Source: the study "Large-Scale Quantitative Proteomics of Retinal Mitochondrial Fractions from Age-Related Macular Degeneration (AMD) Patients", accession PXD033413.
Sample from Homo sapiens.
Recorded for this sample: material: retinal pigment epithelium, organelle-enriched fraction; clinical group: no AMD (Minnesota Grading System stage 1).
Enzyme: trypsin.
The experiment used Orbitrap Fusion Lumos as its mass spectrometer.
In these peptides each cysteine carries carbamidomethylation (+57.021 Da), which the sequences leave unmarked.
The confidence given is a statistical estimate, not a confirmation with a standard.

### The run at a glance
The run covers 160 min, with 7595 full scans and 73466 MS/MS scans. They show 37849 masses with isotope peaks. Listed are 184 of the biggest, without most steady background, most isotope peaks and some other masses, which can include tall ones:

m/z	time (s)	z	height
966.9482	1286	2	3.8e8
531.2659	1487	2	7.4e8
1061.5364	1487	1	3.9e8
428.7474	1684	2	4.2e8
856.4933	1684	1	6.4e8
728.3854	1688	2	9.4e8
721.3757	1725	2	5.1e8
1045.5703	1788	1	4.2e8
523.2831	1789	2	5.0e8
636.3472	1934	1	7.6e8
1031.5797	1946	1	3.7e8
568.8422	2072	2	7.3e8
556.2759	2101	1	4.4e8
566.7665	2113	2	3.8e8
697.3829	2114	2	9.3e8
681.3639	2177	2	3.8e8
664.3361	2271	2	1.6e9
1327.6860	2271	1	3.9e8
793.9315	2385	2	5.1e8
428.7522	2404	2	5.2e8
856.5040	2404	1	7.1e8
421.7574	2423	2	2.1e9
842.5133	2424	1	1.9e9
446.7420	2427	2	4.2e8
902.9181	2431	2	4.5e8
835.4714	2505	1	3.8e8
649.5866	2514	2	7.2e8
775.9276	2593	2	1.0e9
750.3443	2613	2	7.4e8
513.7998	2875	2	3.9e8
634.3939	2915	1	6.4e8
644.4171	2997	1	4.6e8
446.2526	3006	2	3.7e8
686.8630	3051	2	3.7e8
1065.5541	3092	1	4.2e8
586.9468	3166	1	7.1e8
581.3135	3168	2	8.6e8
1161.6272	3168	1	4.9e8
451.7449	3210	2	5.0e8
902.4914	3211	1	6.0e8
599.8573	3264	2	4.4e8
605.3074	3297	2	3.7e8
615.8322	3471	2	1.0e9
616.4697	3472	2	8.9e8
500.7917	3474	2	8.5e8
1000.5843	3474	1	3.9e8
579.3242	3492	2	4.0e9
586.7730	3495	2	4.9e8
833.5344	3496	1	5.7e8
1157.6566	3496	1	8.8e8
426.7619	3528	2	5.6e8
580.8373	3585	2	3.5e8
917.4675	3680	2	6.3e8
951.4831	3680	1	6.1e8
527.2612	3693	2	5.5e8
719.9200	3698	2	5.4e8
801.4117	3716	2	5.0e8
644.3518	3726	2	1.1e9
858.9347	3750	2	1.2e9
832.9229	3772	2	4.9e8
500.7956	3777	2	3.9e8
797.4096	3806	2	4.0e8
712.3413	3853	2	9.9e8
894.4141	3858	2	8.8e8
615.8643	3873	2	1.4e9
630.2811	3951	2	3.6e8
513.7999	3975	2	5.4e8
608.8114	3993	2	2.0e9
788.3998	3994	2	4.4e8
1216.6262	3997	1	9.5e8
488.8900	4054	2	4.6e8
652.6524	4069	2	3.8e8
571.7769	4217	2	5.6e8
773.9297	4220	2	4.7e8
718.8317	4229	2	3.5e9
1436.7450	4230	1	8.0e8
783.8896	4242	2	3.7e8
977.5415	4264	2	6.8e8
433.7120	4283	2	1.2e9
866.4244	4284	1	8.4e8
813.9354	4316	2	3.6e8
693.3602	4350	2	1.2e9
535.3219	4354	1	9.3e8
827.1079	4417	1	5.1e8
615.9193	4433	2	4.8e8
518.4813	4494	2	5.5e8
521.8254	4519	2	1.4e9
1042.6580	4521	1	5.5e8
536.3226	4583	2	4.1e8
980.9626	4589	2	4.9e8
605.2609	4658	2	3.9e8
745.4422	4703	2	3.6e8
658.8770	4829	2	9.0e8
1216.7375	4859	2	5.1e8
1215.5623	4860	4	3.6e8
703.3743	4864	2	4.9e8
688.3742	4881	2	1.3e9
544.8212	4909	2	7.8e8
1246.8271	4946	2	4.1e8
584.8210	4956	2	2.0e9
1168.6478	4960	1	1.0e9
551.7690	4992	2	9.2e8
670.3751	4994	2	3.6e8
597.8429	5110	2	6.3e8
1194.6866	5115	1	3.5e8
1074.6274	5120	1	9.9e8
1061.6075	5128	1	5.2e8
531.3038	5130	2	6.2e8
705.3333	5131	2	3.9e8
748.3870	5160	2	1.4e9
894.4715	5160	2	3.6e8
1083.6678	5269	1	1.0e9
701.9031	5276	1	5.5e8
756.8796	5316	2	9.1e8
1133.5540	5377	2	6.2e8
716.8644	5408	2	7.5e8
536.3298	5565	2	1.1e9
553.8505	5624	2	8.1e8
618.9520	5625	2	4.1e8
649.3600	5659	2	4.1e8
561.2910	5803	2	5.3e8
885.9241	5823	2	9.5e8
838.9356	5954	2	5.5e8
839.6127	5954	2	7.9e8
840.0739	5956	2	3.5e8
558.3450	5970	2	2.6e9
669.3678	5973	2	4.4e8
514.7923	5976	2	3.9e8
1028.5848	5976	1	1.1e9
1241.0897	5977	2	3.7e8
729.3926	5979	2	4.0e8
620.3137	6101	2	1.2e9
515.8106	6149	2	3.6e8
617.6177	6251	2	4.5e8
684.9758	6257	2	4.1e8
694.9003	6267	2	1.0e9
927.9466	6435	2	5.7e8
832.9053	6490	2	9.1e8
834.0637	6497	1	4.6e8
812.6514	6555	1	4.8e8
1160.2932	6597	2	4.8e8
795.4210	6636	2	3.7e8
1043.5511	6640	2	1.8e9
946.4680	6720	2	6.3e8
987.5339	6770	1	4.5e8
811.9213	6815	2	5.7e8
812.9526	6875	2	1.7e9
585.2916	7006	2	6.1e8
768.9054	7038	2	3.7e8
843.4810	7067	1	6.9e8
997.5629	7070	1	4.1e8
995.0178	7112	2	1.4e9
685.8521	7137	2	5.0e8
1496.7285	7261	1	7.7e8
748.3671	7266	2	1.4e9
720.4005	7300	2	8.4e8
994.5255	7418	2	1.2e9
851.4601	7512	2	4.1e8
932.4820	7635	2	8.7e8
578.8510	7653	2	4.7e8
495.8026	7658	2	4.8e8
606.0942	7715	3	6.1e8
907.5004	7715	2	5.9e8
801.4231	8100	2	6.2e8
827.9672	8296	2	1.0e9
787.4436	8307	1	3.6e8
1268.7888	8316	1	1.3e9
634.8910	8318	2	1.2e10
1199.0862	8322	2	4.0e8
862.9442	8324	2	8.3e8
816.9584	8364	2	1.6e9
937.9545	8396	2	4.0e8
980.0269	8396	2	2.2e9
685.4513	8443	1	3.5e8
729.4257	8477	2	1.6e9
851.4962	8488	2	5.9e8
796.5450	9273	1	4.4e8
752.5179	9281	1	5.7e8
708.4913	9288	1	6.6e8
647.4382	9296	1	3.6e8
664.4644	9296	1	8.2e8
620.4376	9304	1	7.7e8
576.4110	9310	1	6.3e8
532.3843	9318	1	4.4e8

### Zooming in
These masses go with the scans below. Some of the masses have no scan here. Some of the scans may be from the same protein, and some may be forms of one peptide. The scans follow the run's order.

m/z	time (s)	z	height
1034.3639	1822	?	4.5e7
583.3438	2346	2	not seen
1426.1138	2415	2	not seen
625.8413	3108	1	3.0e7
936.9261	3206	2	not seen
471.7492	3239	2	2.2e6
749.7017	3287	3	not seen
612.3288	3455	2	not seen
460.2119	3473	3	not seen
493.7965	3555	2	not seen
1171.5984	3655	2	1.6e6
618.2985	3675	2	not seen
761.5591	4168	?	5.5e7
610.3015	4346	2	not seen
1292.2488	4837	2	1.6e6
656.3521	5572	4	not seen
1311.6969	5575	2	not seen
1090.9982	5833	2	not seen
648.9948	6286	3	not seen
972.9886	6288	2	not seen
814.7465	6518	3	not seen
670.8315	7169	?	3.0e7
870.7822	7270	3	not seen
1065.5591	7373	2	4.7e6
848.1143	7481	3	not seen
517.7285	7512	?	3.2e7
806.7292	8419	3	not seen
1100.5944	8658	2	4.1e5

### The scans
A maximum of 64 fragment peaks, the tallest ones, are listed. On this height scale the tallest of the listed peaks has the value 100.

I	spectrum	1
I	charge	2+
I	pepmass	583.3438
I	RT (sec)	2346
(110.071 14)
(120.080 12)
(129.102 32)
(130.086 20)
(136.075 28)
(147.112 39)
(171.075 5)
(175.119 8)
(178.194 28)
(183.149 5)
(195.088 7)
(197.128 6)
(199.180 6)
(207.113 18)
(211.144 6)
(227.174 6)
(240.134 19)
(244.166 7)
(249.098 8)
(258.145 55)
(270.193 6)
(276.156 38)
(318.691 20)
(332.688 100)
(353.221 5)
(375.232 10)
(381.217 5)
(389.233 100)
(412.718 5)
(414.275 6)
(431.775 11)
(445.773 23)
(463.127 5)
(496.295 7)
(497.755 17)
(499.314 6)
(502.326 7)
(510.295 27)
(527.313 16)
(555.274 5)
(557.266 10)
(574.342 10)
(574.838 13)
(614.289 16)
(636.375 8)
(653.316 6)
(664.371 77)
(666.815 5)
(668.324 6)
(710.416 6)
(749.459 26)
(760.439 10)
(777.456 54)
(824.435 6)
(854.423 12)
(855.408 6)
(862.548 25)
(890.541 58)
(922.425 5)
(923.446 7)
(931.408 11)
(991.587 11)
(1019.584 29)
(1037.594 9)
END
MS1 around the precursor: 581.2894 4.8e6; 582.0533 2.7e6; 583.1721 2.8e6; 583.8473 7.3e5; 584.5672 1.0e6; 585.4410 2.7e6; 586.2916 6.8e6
Call: RLWAHLIEK (confidence 0.99)
Peak annotations: 332.688 [b5++], 664.371 [b5], 890.541 [b7], 258.145 [y2-H2O], 777.456 [b6], 147.112 [y1], 276.156 [y2], 129.102 [y1-H2O], 1019.584 [b8], 510.295 [b8++], 749.459 [a6], 862.548 [a7], 445.773 [b7++], 130.086 [y1-NH3], 527.313 [b4], 110.071 [immonium H], 574.838 [p-NH3++], 991.587 [y8-H2O], 574.342 [p-H2O++], 636.375 [a5], 502.326 [y4], 496.295 [y8-H2O++], 199.180 [internal LI-CO], 499.314 [a4], 227.174 [internal LI], 710.416 [y6], 270.193 [b2]

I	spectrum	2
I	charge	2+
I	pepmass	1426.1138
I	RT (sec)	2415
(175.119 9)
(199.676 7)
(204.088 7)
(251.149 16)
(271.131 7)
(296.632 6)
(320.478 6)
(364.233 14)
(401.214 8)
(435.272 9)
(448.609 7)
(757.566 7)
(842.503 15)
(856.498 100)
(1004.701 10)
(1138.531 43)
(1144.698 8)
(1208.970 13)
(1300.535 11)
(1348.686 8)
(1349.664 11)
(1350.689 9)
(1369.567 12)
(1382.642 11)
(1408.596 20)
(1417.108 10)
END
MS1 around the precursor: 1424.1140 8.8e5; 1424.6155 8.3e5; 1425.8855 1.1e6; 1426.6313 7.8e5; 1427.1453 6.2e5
Call: LHLAGPCCPSEMDTTETSGPGNHPER picked at isotope +1 (confidence 0.60)
Peak annotations: 251.149 [b2], 364.233 [b3], 1300.535 [y24++], 1382.642 [y13], 1417.108 [p-NH3++], 435.272 [b4], 175.119 [y1], 401.214 [y3]

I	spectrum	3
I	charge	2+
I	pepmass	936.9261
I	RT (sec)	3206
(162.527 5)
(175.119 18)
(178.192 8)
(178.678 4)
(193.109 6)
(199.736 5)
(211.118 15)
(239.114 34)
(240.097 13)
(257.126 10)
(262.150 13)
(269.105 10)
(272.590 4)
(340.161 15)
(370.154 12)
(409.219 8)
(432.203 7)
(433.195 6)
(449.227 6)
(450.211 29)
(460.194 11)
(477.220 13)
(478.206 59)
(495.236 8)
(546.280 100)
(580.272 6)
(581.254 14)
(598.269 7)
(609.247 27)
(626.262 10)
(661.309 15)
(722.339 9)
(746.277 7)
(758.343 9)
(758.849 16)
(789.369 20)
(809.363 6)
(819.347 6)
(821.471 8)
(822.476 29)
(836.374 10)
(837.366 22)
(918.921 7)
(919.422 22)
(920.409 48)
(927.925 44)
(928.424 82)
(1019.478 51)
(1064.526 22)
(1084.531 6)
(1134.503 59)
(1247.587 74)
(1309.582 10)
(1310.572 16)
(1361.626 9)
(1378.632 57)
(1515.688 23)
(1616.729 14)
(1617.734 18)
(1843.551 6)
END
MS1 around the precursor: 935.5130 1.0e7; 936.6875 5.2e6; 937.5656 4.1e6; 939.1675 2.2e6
Call: QQTHMLDVMQDHFSR (confidence 0.99)
Peak annotations: 546.280 [y4], 928.424 [p-NH3++], 1247.587 [y10], 478.206 [b4-NH3], 1134.503 [y9], 1378.632 [y11], 1019.478 [y8], 920.409 [y7], 927.925 [p-H2O++], 239.114 [b2-H2O], 609.247 [b5-NH3], 1515.688 [y12], 837.366 [b7-NH3], 789.369 [y6], 175.119 [y1], 1617.734 [y13 13C], 1310.572 [b11-NH3], 758.849 [y12++ 13C], 340.161 [b3-H2O], 661.309 [y5], 1616.729 [y13], 262.150 [y2], 477.220 [b8++], 240.097 [b2-NH3], 370.154 [internal THM], 626.262 [b5], 257.126 [b2], 1309.582 [b11-H2O], 269.105 [internal HM], 836.374 [b7-H2O], 758.343 [y12++], 722.339 [b6-NH3], 495.236 [b4], 409.219 [y3], 598.269 [b10-NH3++]

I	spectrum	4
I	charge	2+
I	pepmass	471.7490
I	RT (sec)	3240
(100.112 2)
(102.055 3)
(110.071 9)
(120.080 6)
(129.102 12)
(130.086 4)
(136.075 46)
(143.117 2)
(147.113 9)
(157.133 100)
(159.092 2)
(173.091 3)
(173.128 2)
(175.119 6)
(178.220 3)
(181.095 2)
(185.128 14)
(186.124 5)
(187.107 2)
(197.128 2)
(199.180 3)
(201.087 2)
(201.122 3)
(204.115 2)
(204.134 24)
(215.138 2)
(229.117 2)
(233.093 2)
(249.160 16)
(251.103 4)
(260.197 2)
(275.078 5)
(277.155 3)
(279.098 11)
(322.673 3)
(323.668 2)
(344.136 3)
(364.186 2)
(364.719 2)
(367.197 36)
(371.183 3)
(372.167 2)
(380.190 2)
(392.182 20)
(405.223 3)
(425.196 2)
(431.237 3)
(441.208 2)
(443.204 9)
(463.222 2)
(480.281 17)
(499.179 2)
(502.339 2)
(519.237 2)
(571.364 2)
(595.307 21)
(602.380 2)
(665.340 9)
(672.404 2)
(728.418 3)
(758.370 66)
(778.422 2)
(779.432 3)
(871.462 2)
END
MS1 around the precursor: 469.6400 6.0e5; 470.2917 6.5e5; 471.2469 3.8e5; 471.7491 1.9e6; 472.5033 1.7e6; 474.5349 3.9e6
Call: AIYDIYGK (confidence 0.99)
Peak annotations: 157.133 [a2], 758.370 [y6], 136.075 [immonium Y], 367.197 [y3], 204.134 [y2], 595.307 [y5], 392.182 [internal IYD], 480.281 [y4], 249.160 [internal IY-CO], 185.128 [b2], 129.102 [y1-H2O], 279.098 [internal YD], 147.113 [y1], 186.124 [y2-H2O], 130.086 [y1-NH3], 251.103 [internal YD-CO], 201.122 [internal DI-CO], 277.155 [internal IY], 229.117 [internal DI], 187.107 [y2-NH3], 871.462 [y7], 463.222 [b4]

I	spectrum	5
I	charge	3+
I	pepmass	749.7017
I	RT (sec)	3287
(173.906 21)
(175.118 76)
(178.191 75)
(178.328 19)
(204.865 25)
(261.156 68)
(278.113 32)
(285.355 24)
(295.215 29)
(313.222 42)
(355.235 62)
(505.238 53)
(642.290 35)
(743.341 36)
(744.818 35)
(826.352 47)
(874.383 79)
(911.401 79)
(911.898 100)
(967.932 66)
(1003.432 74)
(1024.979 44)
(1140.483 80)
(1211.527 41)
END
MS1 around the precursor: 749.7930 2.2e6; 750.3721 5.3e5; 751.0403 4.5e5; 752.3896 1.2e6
Call: KAIIGLYNYAHEMTHGASDR (confidence 0.99)
Peak annotations: 911.898 [y16++ 13C], 1140.483 [y10], 874.383 [y8], 911.401 [y16++], 175.118 [y1], 1003.432 [y9], 967.932 [y17++], 355.235 [internal AIIG], 505.238 [y5], 826.352 [y14++], 313.222 [b3], 1211.527 [y11], 743.341 [y7], 744.818 [y13++], 642.290 [y6], 278.113 [internal YN], 295.215 [b3-H2O]

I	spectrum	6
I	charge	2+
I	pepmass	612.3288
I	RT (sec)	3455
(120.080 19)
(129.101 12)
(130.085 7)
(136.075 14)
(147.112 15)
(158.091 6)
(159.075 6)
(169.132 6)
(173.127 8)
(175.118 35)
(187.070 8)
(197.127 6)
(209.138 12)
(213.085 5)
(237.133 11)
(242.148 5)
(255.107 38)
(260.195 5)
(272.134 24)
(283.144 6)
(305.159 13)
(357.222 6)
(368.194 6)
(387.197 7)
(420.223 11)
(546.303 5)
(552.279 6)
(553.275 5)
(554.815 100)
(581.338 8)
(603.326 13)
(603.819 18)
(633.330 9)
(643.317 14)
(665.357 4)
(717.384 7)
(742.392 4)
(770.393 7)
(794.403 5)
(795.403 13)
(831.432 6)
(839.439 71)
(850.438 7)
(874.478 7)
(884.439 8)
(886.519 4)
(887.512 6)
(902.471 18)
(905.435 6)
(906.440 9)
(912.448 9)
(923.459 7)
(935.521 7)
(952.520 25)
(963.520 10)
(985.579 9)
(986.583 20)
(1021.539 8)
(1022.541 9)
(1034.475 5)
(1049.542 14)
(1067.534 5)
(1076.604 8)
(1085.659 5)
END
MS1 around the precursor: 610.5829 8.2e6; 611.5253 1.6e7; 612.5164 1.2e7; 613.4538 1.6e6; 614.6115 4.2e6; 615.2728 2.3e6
Call: DRIPVYSAFR (confidence 0.99)
Peak annotations: 554.815 [y9++], 839.439 [y7], 255.107 [b2-NH3], 175.118 [y1], 952.520 [y8], 272.134 [b2], 120.080 [immonium F], 603.819 [p-NH3++], 902.471 [b8], 136.075 [immonium Y], 643.317 [y5], 1049.542 [b9], 603.326 [p-H2O++], 305.159 [y2-NH3], 420.223 [y7++], 1022.541 [a9 13C], 1021.539 [a9], 581.338 [b5], 874.478 [a8], 158.091 [y1-NH3], 831.432 [b7], 159.075 [internal SA], 197.127 [internal PV], 169.132 [internal PV-CO], 368.194 [b3-NH3], 357.222 [a3], 546.303 [y9-NH3++], 742.392 [y6]

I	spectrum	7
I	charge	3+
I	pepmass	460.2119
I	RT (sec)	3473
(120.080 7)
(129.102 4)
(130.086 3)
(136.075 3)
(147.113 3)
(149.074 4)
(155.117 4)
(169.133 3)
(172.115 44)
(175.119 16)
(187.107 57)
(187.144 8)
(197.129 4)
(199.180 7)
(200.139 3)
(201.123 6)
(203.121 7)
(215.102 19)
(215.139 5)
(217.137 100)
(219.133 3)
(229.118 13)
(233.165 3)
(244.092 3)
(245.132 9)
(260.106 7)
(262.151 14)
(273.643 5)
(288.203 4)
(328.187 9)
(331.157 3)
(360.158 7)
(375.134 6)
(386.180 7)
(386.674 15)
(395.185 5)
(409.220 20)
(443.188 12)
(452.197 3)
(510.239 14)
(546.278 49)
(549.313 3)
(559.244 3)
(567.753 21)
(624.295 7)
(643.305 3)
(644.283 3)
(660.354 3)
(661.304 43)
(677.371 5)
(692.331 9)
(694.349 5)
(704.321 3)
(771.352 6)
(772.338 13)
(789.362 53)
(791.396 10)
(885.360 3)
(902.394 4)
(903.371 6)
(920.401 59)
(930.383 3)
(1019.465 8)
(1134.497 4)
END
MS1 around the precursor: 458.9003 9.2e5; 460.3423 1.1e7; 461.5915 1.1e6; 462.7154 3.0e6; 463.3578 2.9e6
Compared with scan 3, the neutral mass is about 494.22 Da lighter. Recurring here: scan 3's y2, y3, y4, y5, y6, y7, y8 and y9.
Call: MLDVMQDHFSR (confidence 0.99)
Peak annotations: 217.137 [a2], 920.401 [y7], 187.107 [internal DV-CO], 789.362 [y6], 546.278 [y4], 661.304 [y5], 567.753 [y9++], 409.220 [y3], 215.102 [internal DV], 175.119 [y1], 386.674 [y6-NH3++], 262.151 [y2], 510.239 [y8++], 772.338 [y6-NH3], 229.118 [internal LD], 245.132 [b2], 328.187 [internal LDV], 1019.465 [y8], 360.158 [b3], 120.080 [immonium F], 260.106 [internal MQ], 624.295 [y10++], 386.180 [y6-H2O++], 771.352 [y6-H2O], 375.134 [internal MQD], 903.371 [y7-NH3], 201.123 [internal LD-CO], 395.185 [y6++], 273.643 [y4++], 1134.497 [y9], 902.394 [y7-H2O], 452.197 [y7-NH3++], 559.244 [b9++], 331.157 [y5++], 644.283 [y5-NH3], 244.092 [internal QD]

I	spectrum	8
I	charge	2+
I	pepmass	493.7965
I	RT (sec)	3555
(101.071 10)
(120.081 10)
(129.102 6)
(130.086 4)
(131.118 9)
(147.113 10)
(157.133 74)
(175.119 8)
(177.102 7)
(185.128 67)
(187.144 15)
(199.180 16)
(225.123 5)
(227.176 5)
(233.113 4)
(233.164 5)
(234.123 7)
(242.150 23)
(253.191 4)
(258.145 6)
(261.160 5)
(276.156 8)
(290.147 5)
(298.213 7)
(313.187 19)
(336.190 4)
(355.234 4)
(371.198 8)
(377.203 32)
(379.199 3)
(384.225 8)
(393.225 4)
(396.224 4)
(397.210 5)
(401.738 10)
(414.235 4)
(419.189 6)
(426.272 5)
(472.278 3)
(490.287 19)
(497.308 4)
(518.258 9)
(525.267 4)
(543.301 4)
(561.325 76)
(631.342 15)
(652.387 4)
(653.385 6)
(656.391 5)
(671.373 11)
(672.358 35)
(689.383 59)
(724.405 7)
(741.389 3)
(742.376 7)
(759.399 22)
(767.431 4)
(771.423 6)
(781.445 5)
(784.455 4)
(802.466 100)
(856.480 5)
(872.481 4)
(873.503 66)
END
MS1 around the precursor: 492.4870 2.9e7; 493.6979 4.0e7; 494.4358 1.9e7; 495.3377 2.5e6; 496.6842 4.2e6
Call: LALQALTEK (confidence 0.99)
Peak annotations: 802.466 [y7], 561.325 [y5], 157.133 [a2], 185.128 [b2], 873.503 [y8], 689.383 [y6], 672.358 [y6-NH3], 377.203 [y3], 242.150 [internal LQ], 490.287 [y4], 313.187 [internal ALQ], 671.373 [y6-H2O], 147.113 [y1], 401.738 [y7++], 101.071 [immonium Q], 276.156 [y2], 384.225 [internal ALQA], 298.213 [b3], 258.145 [y2-H2O], 129.102 [y1-H2O], 856.480 [y8-NH3], 426.272 [b4], 497.308 [b5], 336.190 [y6-H2O++], 130.086 [y1-NH3], 393.225 [y7-NH3++], 414.235 [internal QALT], 784.455 [y7-H2O], 472.278 [y4-H2O]

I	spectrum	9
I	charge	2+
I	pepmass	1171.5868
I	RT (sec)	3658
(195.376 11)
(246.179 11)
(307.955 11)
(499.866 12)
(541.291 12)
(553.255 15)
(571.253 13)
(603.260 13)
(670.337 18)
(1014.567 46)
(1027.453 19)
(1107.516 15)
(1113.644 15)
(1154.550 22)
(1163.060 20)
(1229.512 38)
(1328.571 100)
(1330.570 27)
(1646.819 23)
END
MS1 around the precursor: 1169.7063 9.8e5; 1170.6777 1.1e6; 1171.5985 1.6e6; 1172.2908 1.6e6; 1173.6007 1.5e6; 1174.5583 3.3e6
Call: VTTVASHTS[Formyl]DSDVPSGVTEVVVK (confidence 0.20); or VTTVASHT[Formyl]SDSDVPSGVTEVVVK (confidence 0.10)
Same sequence; the site is what is uncertain.
Peak annotations, assuming the first: 1328.571 [b13], 1014.567 [y10], 1229.512 [b12], 1646.819 [y16], 1163.060 [p-NH3++], 1027.453 [b10], 1113.644 [y11], 541.291 [b6-H2O], 246.179 [y2]

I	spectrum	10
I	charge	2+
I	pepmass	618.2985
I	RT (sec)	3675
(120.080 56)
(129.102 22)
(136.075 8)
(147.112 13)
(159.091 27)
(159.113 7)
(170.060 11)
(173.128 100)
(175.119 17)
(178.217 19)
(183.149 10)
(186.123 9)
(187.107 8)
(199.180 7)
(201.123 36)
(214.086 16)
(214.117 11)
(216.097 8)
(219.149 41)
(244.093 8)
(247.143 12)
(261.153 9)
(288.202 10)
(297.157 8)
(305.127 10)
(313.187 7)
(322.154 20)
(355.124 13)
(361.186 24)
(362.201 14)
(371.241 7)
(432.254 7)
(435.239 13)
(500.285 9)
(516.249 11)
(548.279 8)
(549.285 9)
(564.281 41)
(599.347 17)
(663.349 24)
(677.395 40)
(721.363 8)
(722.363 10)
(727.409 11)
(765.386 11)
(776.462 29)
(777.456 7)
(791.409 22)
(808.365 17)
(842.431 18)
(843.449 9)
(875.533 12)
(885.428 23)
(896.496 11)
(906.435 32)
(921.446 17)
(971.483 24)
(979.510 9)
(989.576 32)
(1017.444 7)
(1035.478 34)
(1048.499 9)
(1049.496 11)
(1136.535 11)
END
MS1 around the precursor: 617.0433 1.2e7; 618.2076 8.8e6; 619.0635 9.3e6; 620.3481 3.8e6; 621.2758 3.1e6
Call: SLEDQVEM[Oxidation]LR (confidence 0.99)
Peak annotations: 173.128 [a2], 564.281 [y4], 201.123 [b2], 1035.478 [y8], 906.435 [y7], 971.483 [y8-CH4SO], 663.349 [y5], 791.409 [y6], 842.431 [y7-CH4SO], 599.347 [y5-CH4SO], 175.119 [y1], 435.239 [y3], 727.409 [y6-CH4SO], 288.202 [y2], 500.285 [y4-CH4SO], 371.241 [y3-CH4SO]
Likely also present: VSQLMEWTNK/2 at m/z 618.31, with 147.112 [y1], 187.107 [b2], 261.153 [y2], 362.201 [y3], 548.279 [y4], 808.365 [y6], 921.446 [y7], 1136.535 [y9]

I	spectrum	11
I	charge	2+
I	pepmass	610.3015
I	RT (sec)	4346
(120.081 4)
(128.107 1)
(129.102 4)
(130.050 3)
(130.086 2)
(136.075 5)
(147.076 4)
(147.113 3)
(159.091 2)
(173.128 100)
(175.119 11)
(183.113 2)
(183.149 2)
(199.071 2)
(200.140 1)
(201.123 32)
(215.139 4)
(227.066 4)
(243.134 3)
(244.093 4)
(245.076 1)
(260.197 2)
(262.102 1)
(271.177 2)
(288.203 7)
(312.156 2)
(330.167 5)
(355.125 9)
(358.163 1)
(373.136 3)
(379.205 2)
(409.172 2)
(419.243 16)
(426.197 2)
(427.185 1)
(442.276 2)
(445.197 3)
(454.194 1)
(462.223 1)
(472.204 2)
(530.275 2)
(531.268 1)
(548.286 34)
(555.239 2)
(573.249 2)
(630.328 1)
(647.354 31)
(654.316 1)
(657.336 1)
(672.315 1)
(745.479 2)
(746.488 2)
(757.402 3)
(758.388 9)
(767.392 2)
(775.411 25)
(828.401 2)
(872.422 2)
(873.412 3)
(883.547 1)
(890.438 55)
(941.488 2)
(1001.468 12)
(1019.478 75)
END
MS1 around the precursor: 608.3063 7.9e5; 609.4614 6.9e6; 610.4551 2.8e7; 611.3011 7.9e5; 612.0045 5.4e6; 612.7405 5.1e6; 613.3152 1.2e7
Compared with scan 10, the neutral mass is about 15.99 Da lighter. Shared peaks include that scan's b2, y1 and y2. Shifted by that mass: that scan's y3 to 419.243, y4 to 548.286, y5 to 647.354, y6 to 775.411, y7 to 890.438.
Call: SLEDQVEMLR (confidence 0.99)
Peak annotations: 173.128 [a2], 1019.478 [y8], 890.438 [y7], 548.286 [y4], 201.123 [b2], 647.354 [y5], 775.411 [y6], 419.243 [y3], 1001.468 [y8-H2O], 175.119 [y1], 758.388 [y6-NH3], 355.125 [internal EDQ-H2O], 288.203 [y2], 330.167 [b3], 244.093 [internal DQ], 215.139 [internal LE-CO], 227.066 [internal ED-H2O], 243.134 [internal LE], 373.136 [internal EDQ], 757.402 [y6-H2O], 445.197 [b4], 873.412 [y7-NH3], 379.205 [y6-H2O++], 573.249 [b5], 530.275 [y4-H2O], 183.113 [b2-H2O], 312.156 [b3-H2O], 472.204 [internal EDQV], 872.422 [y7-H2O], 271.177 [y2-NH3], 555.239 [b5-H2O], 358.163 [internal LED], 245.076 [internal ED], 672.315 [b6], 427.185 [b4-H2O], 630.328 [y5-NH3]

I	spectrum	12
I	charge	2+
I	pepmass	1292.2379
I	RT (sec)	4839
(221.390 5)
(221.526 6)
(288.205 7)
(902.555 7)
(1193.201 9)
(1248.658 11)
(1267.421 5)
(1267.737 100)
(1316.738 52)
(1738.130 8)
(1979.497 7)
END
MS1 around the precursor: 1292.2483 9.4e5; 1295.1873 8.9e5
Call: VSGAVATAVLWVLAALLAM[Oxidation]PVM[Oxidation]VLR (confidence 0.60)
Peak annotations: 1267.737 [b13], 1316.738 [y12], 288.205 [y2]

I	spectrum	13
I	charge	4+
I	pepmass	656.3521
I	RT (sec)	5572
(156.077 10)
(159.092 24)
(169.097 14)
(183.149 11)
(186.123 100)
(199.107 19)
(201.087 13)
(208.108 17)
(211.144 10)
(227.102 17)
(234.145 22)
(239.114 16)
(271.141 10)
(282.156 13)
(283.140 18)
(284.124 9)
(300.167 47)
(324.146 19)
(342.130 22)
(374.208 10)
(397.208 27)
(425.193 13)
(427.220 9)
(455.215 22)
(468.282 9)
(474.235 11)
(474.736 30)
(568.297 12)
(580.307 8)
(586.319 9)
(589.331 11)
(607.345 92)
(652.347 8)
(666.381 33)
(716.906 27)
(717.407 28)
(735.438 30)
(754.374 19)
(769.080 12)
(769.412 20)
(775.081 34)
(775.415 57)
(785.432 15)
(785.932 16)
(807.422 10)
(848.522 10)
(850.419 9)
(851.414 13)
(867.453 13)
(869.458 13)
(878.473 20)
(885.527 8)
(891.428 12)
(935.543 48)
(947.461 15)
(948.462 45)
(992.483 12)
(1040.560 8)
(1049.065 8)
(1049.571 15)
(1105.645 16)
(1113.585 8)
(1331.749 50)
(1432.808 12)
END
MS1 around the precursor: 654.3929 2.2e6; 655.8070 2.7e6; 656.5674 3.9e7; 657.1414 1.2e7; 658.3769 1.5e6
Call: GKNPEDLIWHTPEGISIKPLYSK (confidence 0.99)
Peak annotations: 186.123 [b2], 607.345 [y5], 775.415 [y20+++ 13C], 1331.749 [y12], 935.543 [y8], 300.167 [b3], 775.081 [y20+++], 666.381 [y12++], 735.438 [y6], 717.407 [y13++ 13C], 397.208 [y3], 716.906 [y13++], 159.092 [immonium W], 234.145 [y2], 455.215 [internal PEDL], 342.130 [internal PED], 878.473 [y15++], 754.374 [b7], 199.107 [y3++], 324.146 [internal WH], 283.140 [b3-NH3], 227.102 [internal PE], 785.932 [y14++ 13C], 1105.645 [y10], 239.114 [internal HT], 1049.571 [y18++ 13C], 785.432 [y14++], 169.097 [b2-NH3], 869.458 [y15-H2O++], 282.156 [b3-H2O], 425.193 [internal WHT], 867.453 [b8], 1432.808 [y13], 568.297 [internal PEDLI], 589.331 [y5-H2O], 183.149 [internal PL-CO], 848.522 [y7], 374.208 [internal PLY], 211.144 [internal PL], 850.419 [b8-NH3], 284.124 [internal PEG], 468.282 [y8++], 1049.065 [y18++], 1040.560 [y18-NH3++], 1113.585 [b20++]

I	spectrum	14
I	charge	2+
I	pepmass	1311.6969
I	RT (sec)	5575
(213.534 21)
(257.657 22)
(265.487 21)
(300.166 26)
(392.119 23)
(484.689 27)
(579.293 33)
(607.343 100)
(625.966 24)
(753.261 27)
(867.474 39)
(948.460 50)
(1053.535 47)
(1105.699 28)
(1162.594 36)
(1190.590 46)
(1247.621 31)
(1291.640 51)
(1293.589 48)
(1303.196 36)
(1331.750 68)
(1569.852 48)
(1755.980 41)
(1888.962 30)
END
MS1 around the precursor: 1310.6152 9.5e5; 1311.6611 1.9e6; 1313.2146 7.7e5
Same neutral mass as scan 13, at another charge and at about the same time. Recurring here: that scan's b3, y5 and y12.
Call: GKNPEDLIWHTPEGISIKPLYSK (confidence 0.90)
Peak annotations: 607.343 [y5], 1331.750 [y12], 1291.640 [b11], 1569.852 [y14], 1053.535 [b9], 1190.590 [b10], 1303.196 [p-NH3++], 1162.594 [a10], 300.166 [b3]

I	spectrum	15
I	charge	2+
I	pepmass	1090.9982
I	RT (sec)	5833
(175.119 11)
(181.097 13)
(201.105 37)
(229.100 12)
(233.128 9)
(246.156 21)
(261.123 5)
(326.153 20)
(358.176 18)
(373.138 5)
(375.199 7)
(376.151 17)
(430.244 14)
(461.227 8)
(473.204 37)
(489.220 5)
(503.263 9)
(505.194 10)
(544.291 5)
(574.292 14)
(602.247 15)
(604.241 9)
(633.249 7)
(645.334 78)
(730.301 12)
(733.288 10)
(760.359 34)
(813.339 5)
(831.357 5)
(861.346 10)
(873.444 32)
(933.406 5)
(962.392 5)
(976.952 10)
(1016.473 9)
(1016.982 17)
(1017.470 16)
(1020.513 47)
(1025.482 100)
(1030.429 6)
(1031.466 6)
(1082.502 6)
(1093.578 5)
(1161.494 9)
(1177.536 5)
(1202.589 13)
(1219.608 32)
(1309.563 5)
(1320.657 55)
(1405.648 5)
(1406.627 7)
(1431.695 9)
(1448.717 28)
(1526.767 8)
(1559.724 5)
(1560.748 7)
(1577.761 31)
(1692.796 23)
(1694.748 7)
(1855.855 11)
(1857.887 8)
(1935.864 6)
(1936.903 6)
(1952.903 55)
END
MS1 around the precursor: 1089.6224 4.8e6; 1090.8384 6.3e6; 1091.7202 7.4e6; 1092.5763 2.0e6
Call: MPPYDEQTQAFIDAAQEAR (confidence 0.99)
Peak annotations: 1025.482 [y18++], 645.334 [y6], 1952.903 [y17], 1320.657 [y12], 1020.513 [y9], 473.204 [internal PPYD], 201.105 [a2], 760.359 [y7], 1219.608 [y11], 873.444 [y8], 1577.761 [y14], 1448.717 [y13], 1692.796 [y15], 246.156 [y2], 326.153 [b3], 358.176 [y3-NH3], 1016.982 [y18-H2O++ 13C], 376.151 [internal PYD], 602.247 [internal PPYDE], 574.292 [y5], 1202.589 [y11-NH3], 229.100 [b2], 730.301 [internal PPYDEQ], 175.119 [y1], 1855.855 [y16], 976.952 [y17++], 733.288 [b6], 861.346 [b7], 505.194 [internal PYDE], 503.263 [y4], 1431.695 [y13-NH3], 233.128 [internal PY-CO], 604.241 [b5], 1016.473 [y18-H2O++], 1161.494 [b10], 375.199 [y3], 633.249 [internal PYDEQ], 1560.748 [y14-NH3], 1935.864 [b17], 962.392 [b8], 261.123 [internal PY], 489.220 [b4], 373.138 [internal DEQ]

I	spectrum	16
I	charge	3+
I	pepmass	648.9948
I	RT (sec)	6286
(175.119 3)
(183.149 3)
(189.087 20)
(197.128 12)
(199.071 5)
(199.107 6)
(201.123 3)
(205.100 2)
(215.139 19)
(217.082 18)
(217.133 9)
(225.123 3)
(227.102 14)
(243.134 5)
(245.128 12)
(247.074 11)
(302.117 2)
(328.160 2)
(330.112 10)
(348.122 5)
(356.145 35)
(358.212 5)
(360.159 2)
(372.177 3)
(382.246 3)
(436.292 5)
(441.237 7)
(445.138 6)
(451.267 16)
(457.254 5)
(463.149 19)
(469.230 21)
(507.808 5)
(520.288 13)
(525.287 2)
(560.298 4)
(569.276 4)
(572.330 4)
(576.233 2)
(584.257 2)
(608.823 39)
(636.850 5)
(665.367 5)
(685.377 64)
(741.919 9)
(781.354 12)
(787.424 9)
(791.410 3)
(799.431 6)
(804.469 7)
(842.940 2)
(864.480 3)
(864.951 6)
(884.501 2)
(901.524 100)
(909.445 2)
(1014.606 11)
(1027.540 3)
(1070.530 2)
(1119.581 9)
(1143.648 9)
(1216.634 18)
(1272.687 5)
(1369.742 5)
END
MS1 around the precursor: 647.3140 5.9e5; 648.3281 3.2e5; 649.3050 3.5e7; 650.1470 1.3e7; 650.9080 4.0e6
Call: DTMDLPEELPGVKPFTR (confidence 0.99)
Peak annotations: 901.524 [y8], 685.377 [y12++], 356.145 [internal PEE], 469.230 [internal LPEE], 189.087 [a2], 463.149 [b4], 215.139 [internal EL-CO], 217.082 [b2], 451.267 [y8++], 227.102 [internal PE], 520.288 [y4], 245.128 [internal PF], 1014.606 [y9], 247.074 [internal MD], 330.112 [b3-H2O], 741.919 [y13++], 1143.648 [y10], 217.133 [internal PF-CO], 804.469 [y7], 799.431 [y14++], 199.107 [internal PE-CO], 864.951 [y15++], 445.138 [b4-H2O], 507.808 [y9++], 243.134 [internal EL], 1369.742 [y12], 636.850 [y11++], 1272.687 [y11], 348.122 [b3], 199.071 [b2-H2O], 572.330 [y10++], 175.119 [y1], 225.123 [internal EL-H2O], 372.177 [internal EEL], 382.246 [internal PGVK], 360.159 [internal MDL], 884.501 [y8-NH3], 576.233 [b5]

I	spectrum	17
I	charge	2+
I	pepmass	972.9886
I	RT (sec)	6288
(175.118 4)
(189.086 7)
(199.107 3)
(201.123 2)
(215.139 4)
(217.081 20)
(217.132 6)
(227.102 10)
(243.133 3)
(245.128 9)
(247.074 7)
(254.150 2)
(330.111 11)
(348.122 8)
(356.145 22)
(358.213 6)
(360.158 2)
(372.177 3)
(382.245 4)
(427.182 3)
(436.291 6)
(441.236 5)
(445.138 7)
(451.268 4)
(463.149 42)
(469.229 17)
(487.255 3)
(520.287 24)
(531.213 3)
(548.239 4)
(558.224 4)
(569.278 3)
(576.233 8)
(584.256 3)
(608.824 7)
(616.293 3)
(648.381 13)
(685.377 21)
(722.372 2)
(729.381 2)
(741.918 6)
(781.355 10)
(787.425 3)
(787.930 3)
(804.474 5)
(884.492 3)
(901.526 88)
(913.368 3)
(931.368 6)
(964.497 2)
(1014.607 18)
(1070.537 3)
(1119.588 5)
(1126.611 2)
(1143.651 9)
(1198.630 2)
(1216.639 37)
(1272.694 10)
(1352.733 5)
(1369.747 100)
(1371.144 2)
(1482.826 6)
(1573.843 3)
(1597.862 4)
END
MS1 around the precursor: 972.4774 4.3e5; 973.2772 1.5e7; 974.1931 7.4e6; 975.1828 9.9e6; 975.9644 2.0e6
The same neutral mass as scan 16, in a different charge state and at about the same time. Shared peaks include scan 16's y8, y8++, y9, y10, y11, y12, y12++ and y13++.
Call: DTMDLPEELPGVKPFTR (confidence 0.99)
Peak annotations: 1369.747 [y12], 901.526 [y8], 463.149 [b4], 520.287 [y4], 356.145 [internal PEE], 685.377 [y12++], 217.081 [b2], 1014.607 [y9], 469.229 [internal LPEE], 648.381 [y5], 330.111 [b3-H2O], 1272.694 [y11], 227.102 [internal PE], 245.128 [internal PF], 1143.651 [y10], 348.122 [b3], 576.233 [b5], 247.074 [internal MD], 189.086 [a2], 445.138 [b4-H2O], 217.132 [internal PF-CO], 741.918 [y13++], 931.368 [b8], 1482.826 [y13], 804.474 [y7], 1597.862 [y14], 382.245 [internal PGVK], 215.139 [internal EL-CO], 451.268 [y8++], 558.224 [b5-H2O], 175.118 [y1], 548.239 [a5], 372.177 [internal EEL], 884.492 [y8-NH3], 243.133 [internal EL], 199.107 [internal PE-CO], 913.368 [b8-H2O], 254.150 [internal PGV], 360.158 [internal MDL]

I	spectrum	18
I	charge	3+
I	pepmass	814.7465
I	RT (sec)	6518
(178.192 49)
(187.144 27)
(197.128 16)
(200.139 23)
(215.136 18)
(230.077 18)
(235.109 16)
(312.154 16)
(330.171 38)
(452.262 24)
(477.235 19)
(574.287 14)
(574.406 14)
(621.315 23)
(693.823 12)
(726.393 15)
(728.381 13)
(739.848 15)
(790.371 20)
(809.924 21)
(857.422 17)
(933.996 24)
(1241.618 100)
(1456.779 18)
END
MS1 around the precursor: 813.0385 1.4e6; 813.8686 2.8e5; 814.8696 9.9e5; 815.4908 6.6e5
Call: LTDFLSFYTLPSTVMHHPAHK (confidence 0.90)
Peak annotations: 1241.618 [y11], 330.171 [b3], 187.144 [a2], 452.262 [y4], 621.315 [y11++], 809.924 [y14++], 477.235 [b4], 215.136 [b2], 857.422 [y7], 197.128 [b2-H2O], 235.109 [internal SF], 312.154 [b3-H2O], 726.393 [y6], 728.381 [y13++]

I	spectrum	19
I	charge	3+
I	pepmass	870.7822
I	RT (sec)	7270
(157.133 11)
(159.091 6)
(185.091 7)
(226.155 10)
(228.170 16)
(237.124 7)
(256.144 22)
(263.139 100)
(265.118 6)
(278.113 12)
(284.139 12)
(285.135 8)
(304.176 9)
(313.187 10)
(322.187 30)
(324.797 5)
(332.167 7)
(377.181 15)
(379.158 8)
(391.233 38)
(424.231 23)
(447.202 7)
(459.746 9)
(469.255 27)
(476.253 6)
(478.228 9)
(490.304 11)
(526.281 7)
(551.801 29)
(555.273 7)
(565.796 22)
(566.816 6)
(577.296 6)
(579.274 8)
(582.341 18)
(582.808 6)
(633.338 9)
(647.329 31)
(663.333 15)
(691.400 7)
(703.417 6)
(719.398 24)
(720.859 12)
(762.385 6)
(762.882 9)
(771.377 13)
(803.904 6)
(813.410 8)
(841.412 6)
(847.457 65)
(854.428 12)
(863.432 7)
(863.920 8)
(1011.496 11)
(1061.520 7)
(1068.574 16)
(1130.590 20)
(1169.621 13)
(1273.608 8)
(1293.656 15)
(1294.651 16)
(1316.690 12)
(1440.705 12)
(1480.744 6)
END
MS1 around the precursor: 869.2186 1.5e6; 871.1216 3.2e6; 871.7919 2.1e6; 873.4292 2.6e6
Call: unidentified

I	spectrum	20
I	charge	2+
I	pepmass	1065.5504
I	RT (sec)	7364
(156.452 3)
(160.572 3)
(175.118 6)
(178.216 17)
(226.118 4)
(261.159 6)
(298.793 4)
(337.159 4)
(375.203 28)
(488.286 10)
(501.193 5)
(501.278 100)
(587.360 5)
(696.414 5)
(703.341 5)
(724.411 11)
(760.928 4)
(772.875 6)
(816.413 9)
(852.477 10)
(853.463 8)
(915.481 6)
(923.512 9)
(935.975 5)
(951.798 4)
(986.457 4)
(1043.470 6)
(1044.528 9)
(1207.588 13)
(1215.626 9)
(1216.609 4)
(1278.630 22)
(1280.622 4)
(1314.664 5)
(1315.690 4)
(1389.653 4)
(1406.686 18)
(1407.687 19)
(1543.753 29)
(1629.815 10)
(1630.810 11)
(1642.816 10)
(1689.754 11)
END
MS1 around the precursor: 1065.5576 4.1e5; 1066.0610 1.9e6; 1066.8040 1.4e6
Call: LFNLVHQAYEVLSDPQTR (confidence 0.99)
Peak annotations: 501.278 [y4], 1543.753 [y13], 375.203 [b3], 1278.630 [y11], 1407.687 [y12 13C], 1406.686 [y12], 1207.588 [y10], 724.411 [b6], 1630.810 [b14 13C], 1642.816 [y14], 1629.815 [b14], 488.286 [b4], 852.477 [b7], 1044.528 [y9], 816.413 [y7], 1215.626 [b10], 923.512 [b8], 915.481 [y8], 175.118 [y1], 261.159 [b2], 696.414 [a6], 1314.664 [b11], 703.341 [y6], 587.360 [b5], 1389.653 [y12-NH3], 337.159 [internal HQA], 226.118 [internal PQ]

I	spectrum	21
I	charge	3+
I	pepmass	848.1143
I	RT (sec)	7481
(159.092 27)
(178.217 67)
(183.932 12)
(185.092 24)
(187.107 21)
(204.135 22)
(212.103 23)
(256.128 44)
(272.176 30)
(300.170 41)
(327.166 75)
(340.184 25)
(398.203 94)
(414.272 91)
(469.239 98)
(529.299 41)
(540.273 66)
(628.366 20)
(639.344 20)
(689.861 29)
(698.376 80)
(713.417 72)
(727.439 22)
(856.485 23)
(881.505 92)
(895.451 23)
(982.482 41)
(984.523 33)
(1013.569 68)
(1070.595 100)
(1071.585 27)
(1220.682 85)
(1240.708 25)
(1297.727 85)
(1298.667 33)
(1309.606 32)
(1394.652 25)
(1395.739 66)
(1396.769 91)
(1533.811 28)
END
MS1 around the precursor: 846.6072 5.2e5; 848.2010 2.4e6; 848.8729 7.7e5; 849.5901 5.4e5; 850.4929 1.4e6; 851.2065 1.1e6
Call: SPAAAPSRSSPAQTRPAGRPQQPAR (confidence 0.90)
Peak annotations: 398.203 [b5], 327.166 [b4], 256.128 [b3], 185.092 [b2]

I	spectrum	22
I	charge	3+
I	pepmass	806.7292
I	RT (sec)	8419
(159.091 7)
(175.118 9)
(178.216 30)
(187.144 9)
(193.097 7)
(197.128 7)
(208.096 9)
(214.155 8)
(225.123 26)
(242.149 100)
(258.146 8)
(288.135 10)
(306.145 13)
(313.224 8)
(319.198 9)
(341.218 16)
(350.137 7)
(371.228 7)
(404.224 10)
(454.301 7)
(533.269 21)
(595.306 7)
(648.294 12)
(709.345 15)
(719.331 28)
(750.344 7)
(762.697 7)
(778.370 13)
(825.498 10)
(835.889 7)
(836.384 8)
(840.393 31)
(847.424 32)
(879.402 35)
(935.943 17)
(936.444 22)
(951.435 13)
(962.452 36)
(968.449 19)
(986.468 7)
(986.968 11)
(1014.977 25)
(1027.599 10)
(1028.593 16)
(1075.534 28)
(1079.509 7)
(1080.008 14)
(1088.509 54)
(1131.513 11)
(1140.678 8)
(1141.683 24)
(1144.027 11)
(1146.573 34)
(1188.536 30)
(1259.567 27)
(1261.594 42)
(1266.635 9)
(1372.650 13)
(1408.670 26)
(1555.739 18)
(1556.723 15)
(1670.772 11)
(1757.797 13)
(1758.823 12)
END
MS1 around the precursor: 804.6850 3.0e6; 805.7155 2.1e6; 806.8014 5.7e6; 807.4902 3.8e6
Call: GALVLGYEGWLAGYQMNFETAK (confidence 0.99)
Peak annotations: 242.149 [b3], 840.393 [y7], 1188.536 [y10], 1259.567 [y11], 968.449 [y8], 341.218 [b4], 709.345 [y6], 1080.008 [y19-H2O++], 1372.650 [y12], 1131.513 [y9], 319.198 [y3], 313.224 [a4], 214.155 [a3], 595.306 [y5], 159.091 [immonium W], 350.137 [internal GYE], 454.301 [b5]
Likely also present: IQFGTLSDFFDALDKADETQR/3 at m/z 806.39, with 175.118 [y1], 404.224 [y3], 533.269 [y4], 648.294 [y5], 719.331 [y6], 847.424 [y7], 962.452 [y8], 1075.534 [y9], 1146.573 [y10], 1261.594 [y11], 1408.670 [y12], 1555.739 [y13], 1670.772 [y14], 1757.797 [y15]

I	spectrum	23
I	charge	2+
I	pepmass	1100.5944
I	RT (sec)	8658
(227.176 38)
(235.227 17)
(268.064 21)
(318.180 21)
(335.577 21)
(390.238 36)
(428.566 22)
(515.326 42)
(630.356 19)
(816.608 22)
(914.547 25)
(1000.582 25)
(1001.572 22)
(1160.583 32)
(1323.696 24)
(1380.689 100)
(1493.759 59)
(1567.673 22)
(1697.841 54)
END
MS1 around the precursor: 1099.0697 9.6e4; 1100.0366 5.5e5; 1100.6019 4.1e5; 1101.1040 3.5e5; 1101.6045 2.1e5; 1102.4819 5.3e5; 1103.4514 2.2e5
Call: LLYIGFLGYCSGLIDNLIR (confidence 0.99)
Peak annotations: 1380.689 [y12], 1493.759 [y13], 1697.841 [y15], 515.326 [y4], 227.176 [b2], 390.238 [b3], 1000.582 [y9], 1323.696 [y11], 318.180 [internal IGF], 630.356 [y5]

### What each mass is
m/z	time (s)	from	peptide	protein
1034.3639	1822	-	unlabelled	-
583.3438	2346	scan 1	RLWAHLIEK	MMUT
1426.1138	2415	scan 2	LHLAGPCCPSEMDTTETSGPGNHPER picked at isotope +1 (uncertain)	RTBDN, if the peptide is right
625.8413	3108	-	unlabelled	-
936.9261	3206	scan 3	QQTHMLDVMQDHFSR	CLU
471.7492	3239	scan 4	AIYDIYGK	DNAJC11
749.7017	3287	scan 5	KAIIGLYNYAHEMTHGASDR	NCKAP1
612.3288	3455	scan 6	DRIPVYSAFR	ENDOD1
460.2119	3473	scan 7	MLDVMQDHFSR	CLU
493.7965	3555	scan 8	LALQALTEK	CKAP4
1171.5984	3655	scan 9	VTTVASHTS[Formyl]DSDVPSGVTEVVVK (only a guess)	CLU, if the peptide is right
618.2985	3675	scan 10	SLEDQVEM[Oxidation]LR	PRKCSH
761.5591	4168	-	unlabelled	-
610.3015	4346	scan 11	SLEDQVEMLR	PRKCSH
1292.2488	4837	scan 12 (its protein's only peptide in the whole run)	VSGAVATAVLWVLAALLAM[Oxidation]PVM[Oxidation]VLR (uncertain)	APLNR, if the peptide is right (rests on one peptide)
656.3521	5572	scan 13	GKNPEDLIWHTPEGISIKPLYSK	MMUT
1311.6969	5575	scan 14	GKNPEDLIWHTPEGISIKPLYSK	MMUT
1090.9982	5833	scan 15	MPPYDEQTQAFIDAAQEAR	PRKCSH
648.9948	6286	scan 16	DTMDLPEELPGVKPFTR	MMUT
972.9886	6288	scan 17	DTMDLPEELPGVKPFTR	MMUT
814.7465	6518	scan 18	LTDFLSFYTLPSTVMHHPAHK	NMT2
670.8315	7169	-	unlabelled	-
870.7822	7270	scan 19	unlabelled	-
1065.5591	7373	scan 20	LFNLVHQAYEVLSDPQTR	DNAJC11
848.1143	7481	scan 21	SPAAAPSRSSPAQTRPAGRPQQPAR	C6orf136
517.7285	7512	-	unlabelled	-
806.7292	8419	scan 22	GALVLGYEGWLAGYQMNFETAK	VDAC1
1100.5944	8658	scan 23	LLYIGFLGYCSGLIDNLIR	NDUFC2 (or a close relative)

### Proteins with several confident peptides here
- Scans 1, 13, 14, 16 and 17: 3 peptides of Methylmalonyl-CoA mutase, mitochondrial (MMUT, P22033). These scans cover residues 53-75, 77-93 and 327-335 of its 750 residues.
- Scans 3 and 7: 2 peptides of Clusterin (CLU, P10909). These scans cover residues 168-182 of its 449 residues. Scan 9 may belong here too.
- Scans 4 and 20: 2 peptides of DnaJ homolog subfamily C member 11 (DNAJC11, Q9NVH1). These scans cover residues 58-83 of its 559 residues.
- Scans 10, 11 and 15: 2 peptides of Glucosidase 2 subunit beta (PRKCSH, P14314). These scans cover residues 168-177 and 356-374 of its 528 residues.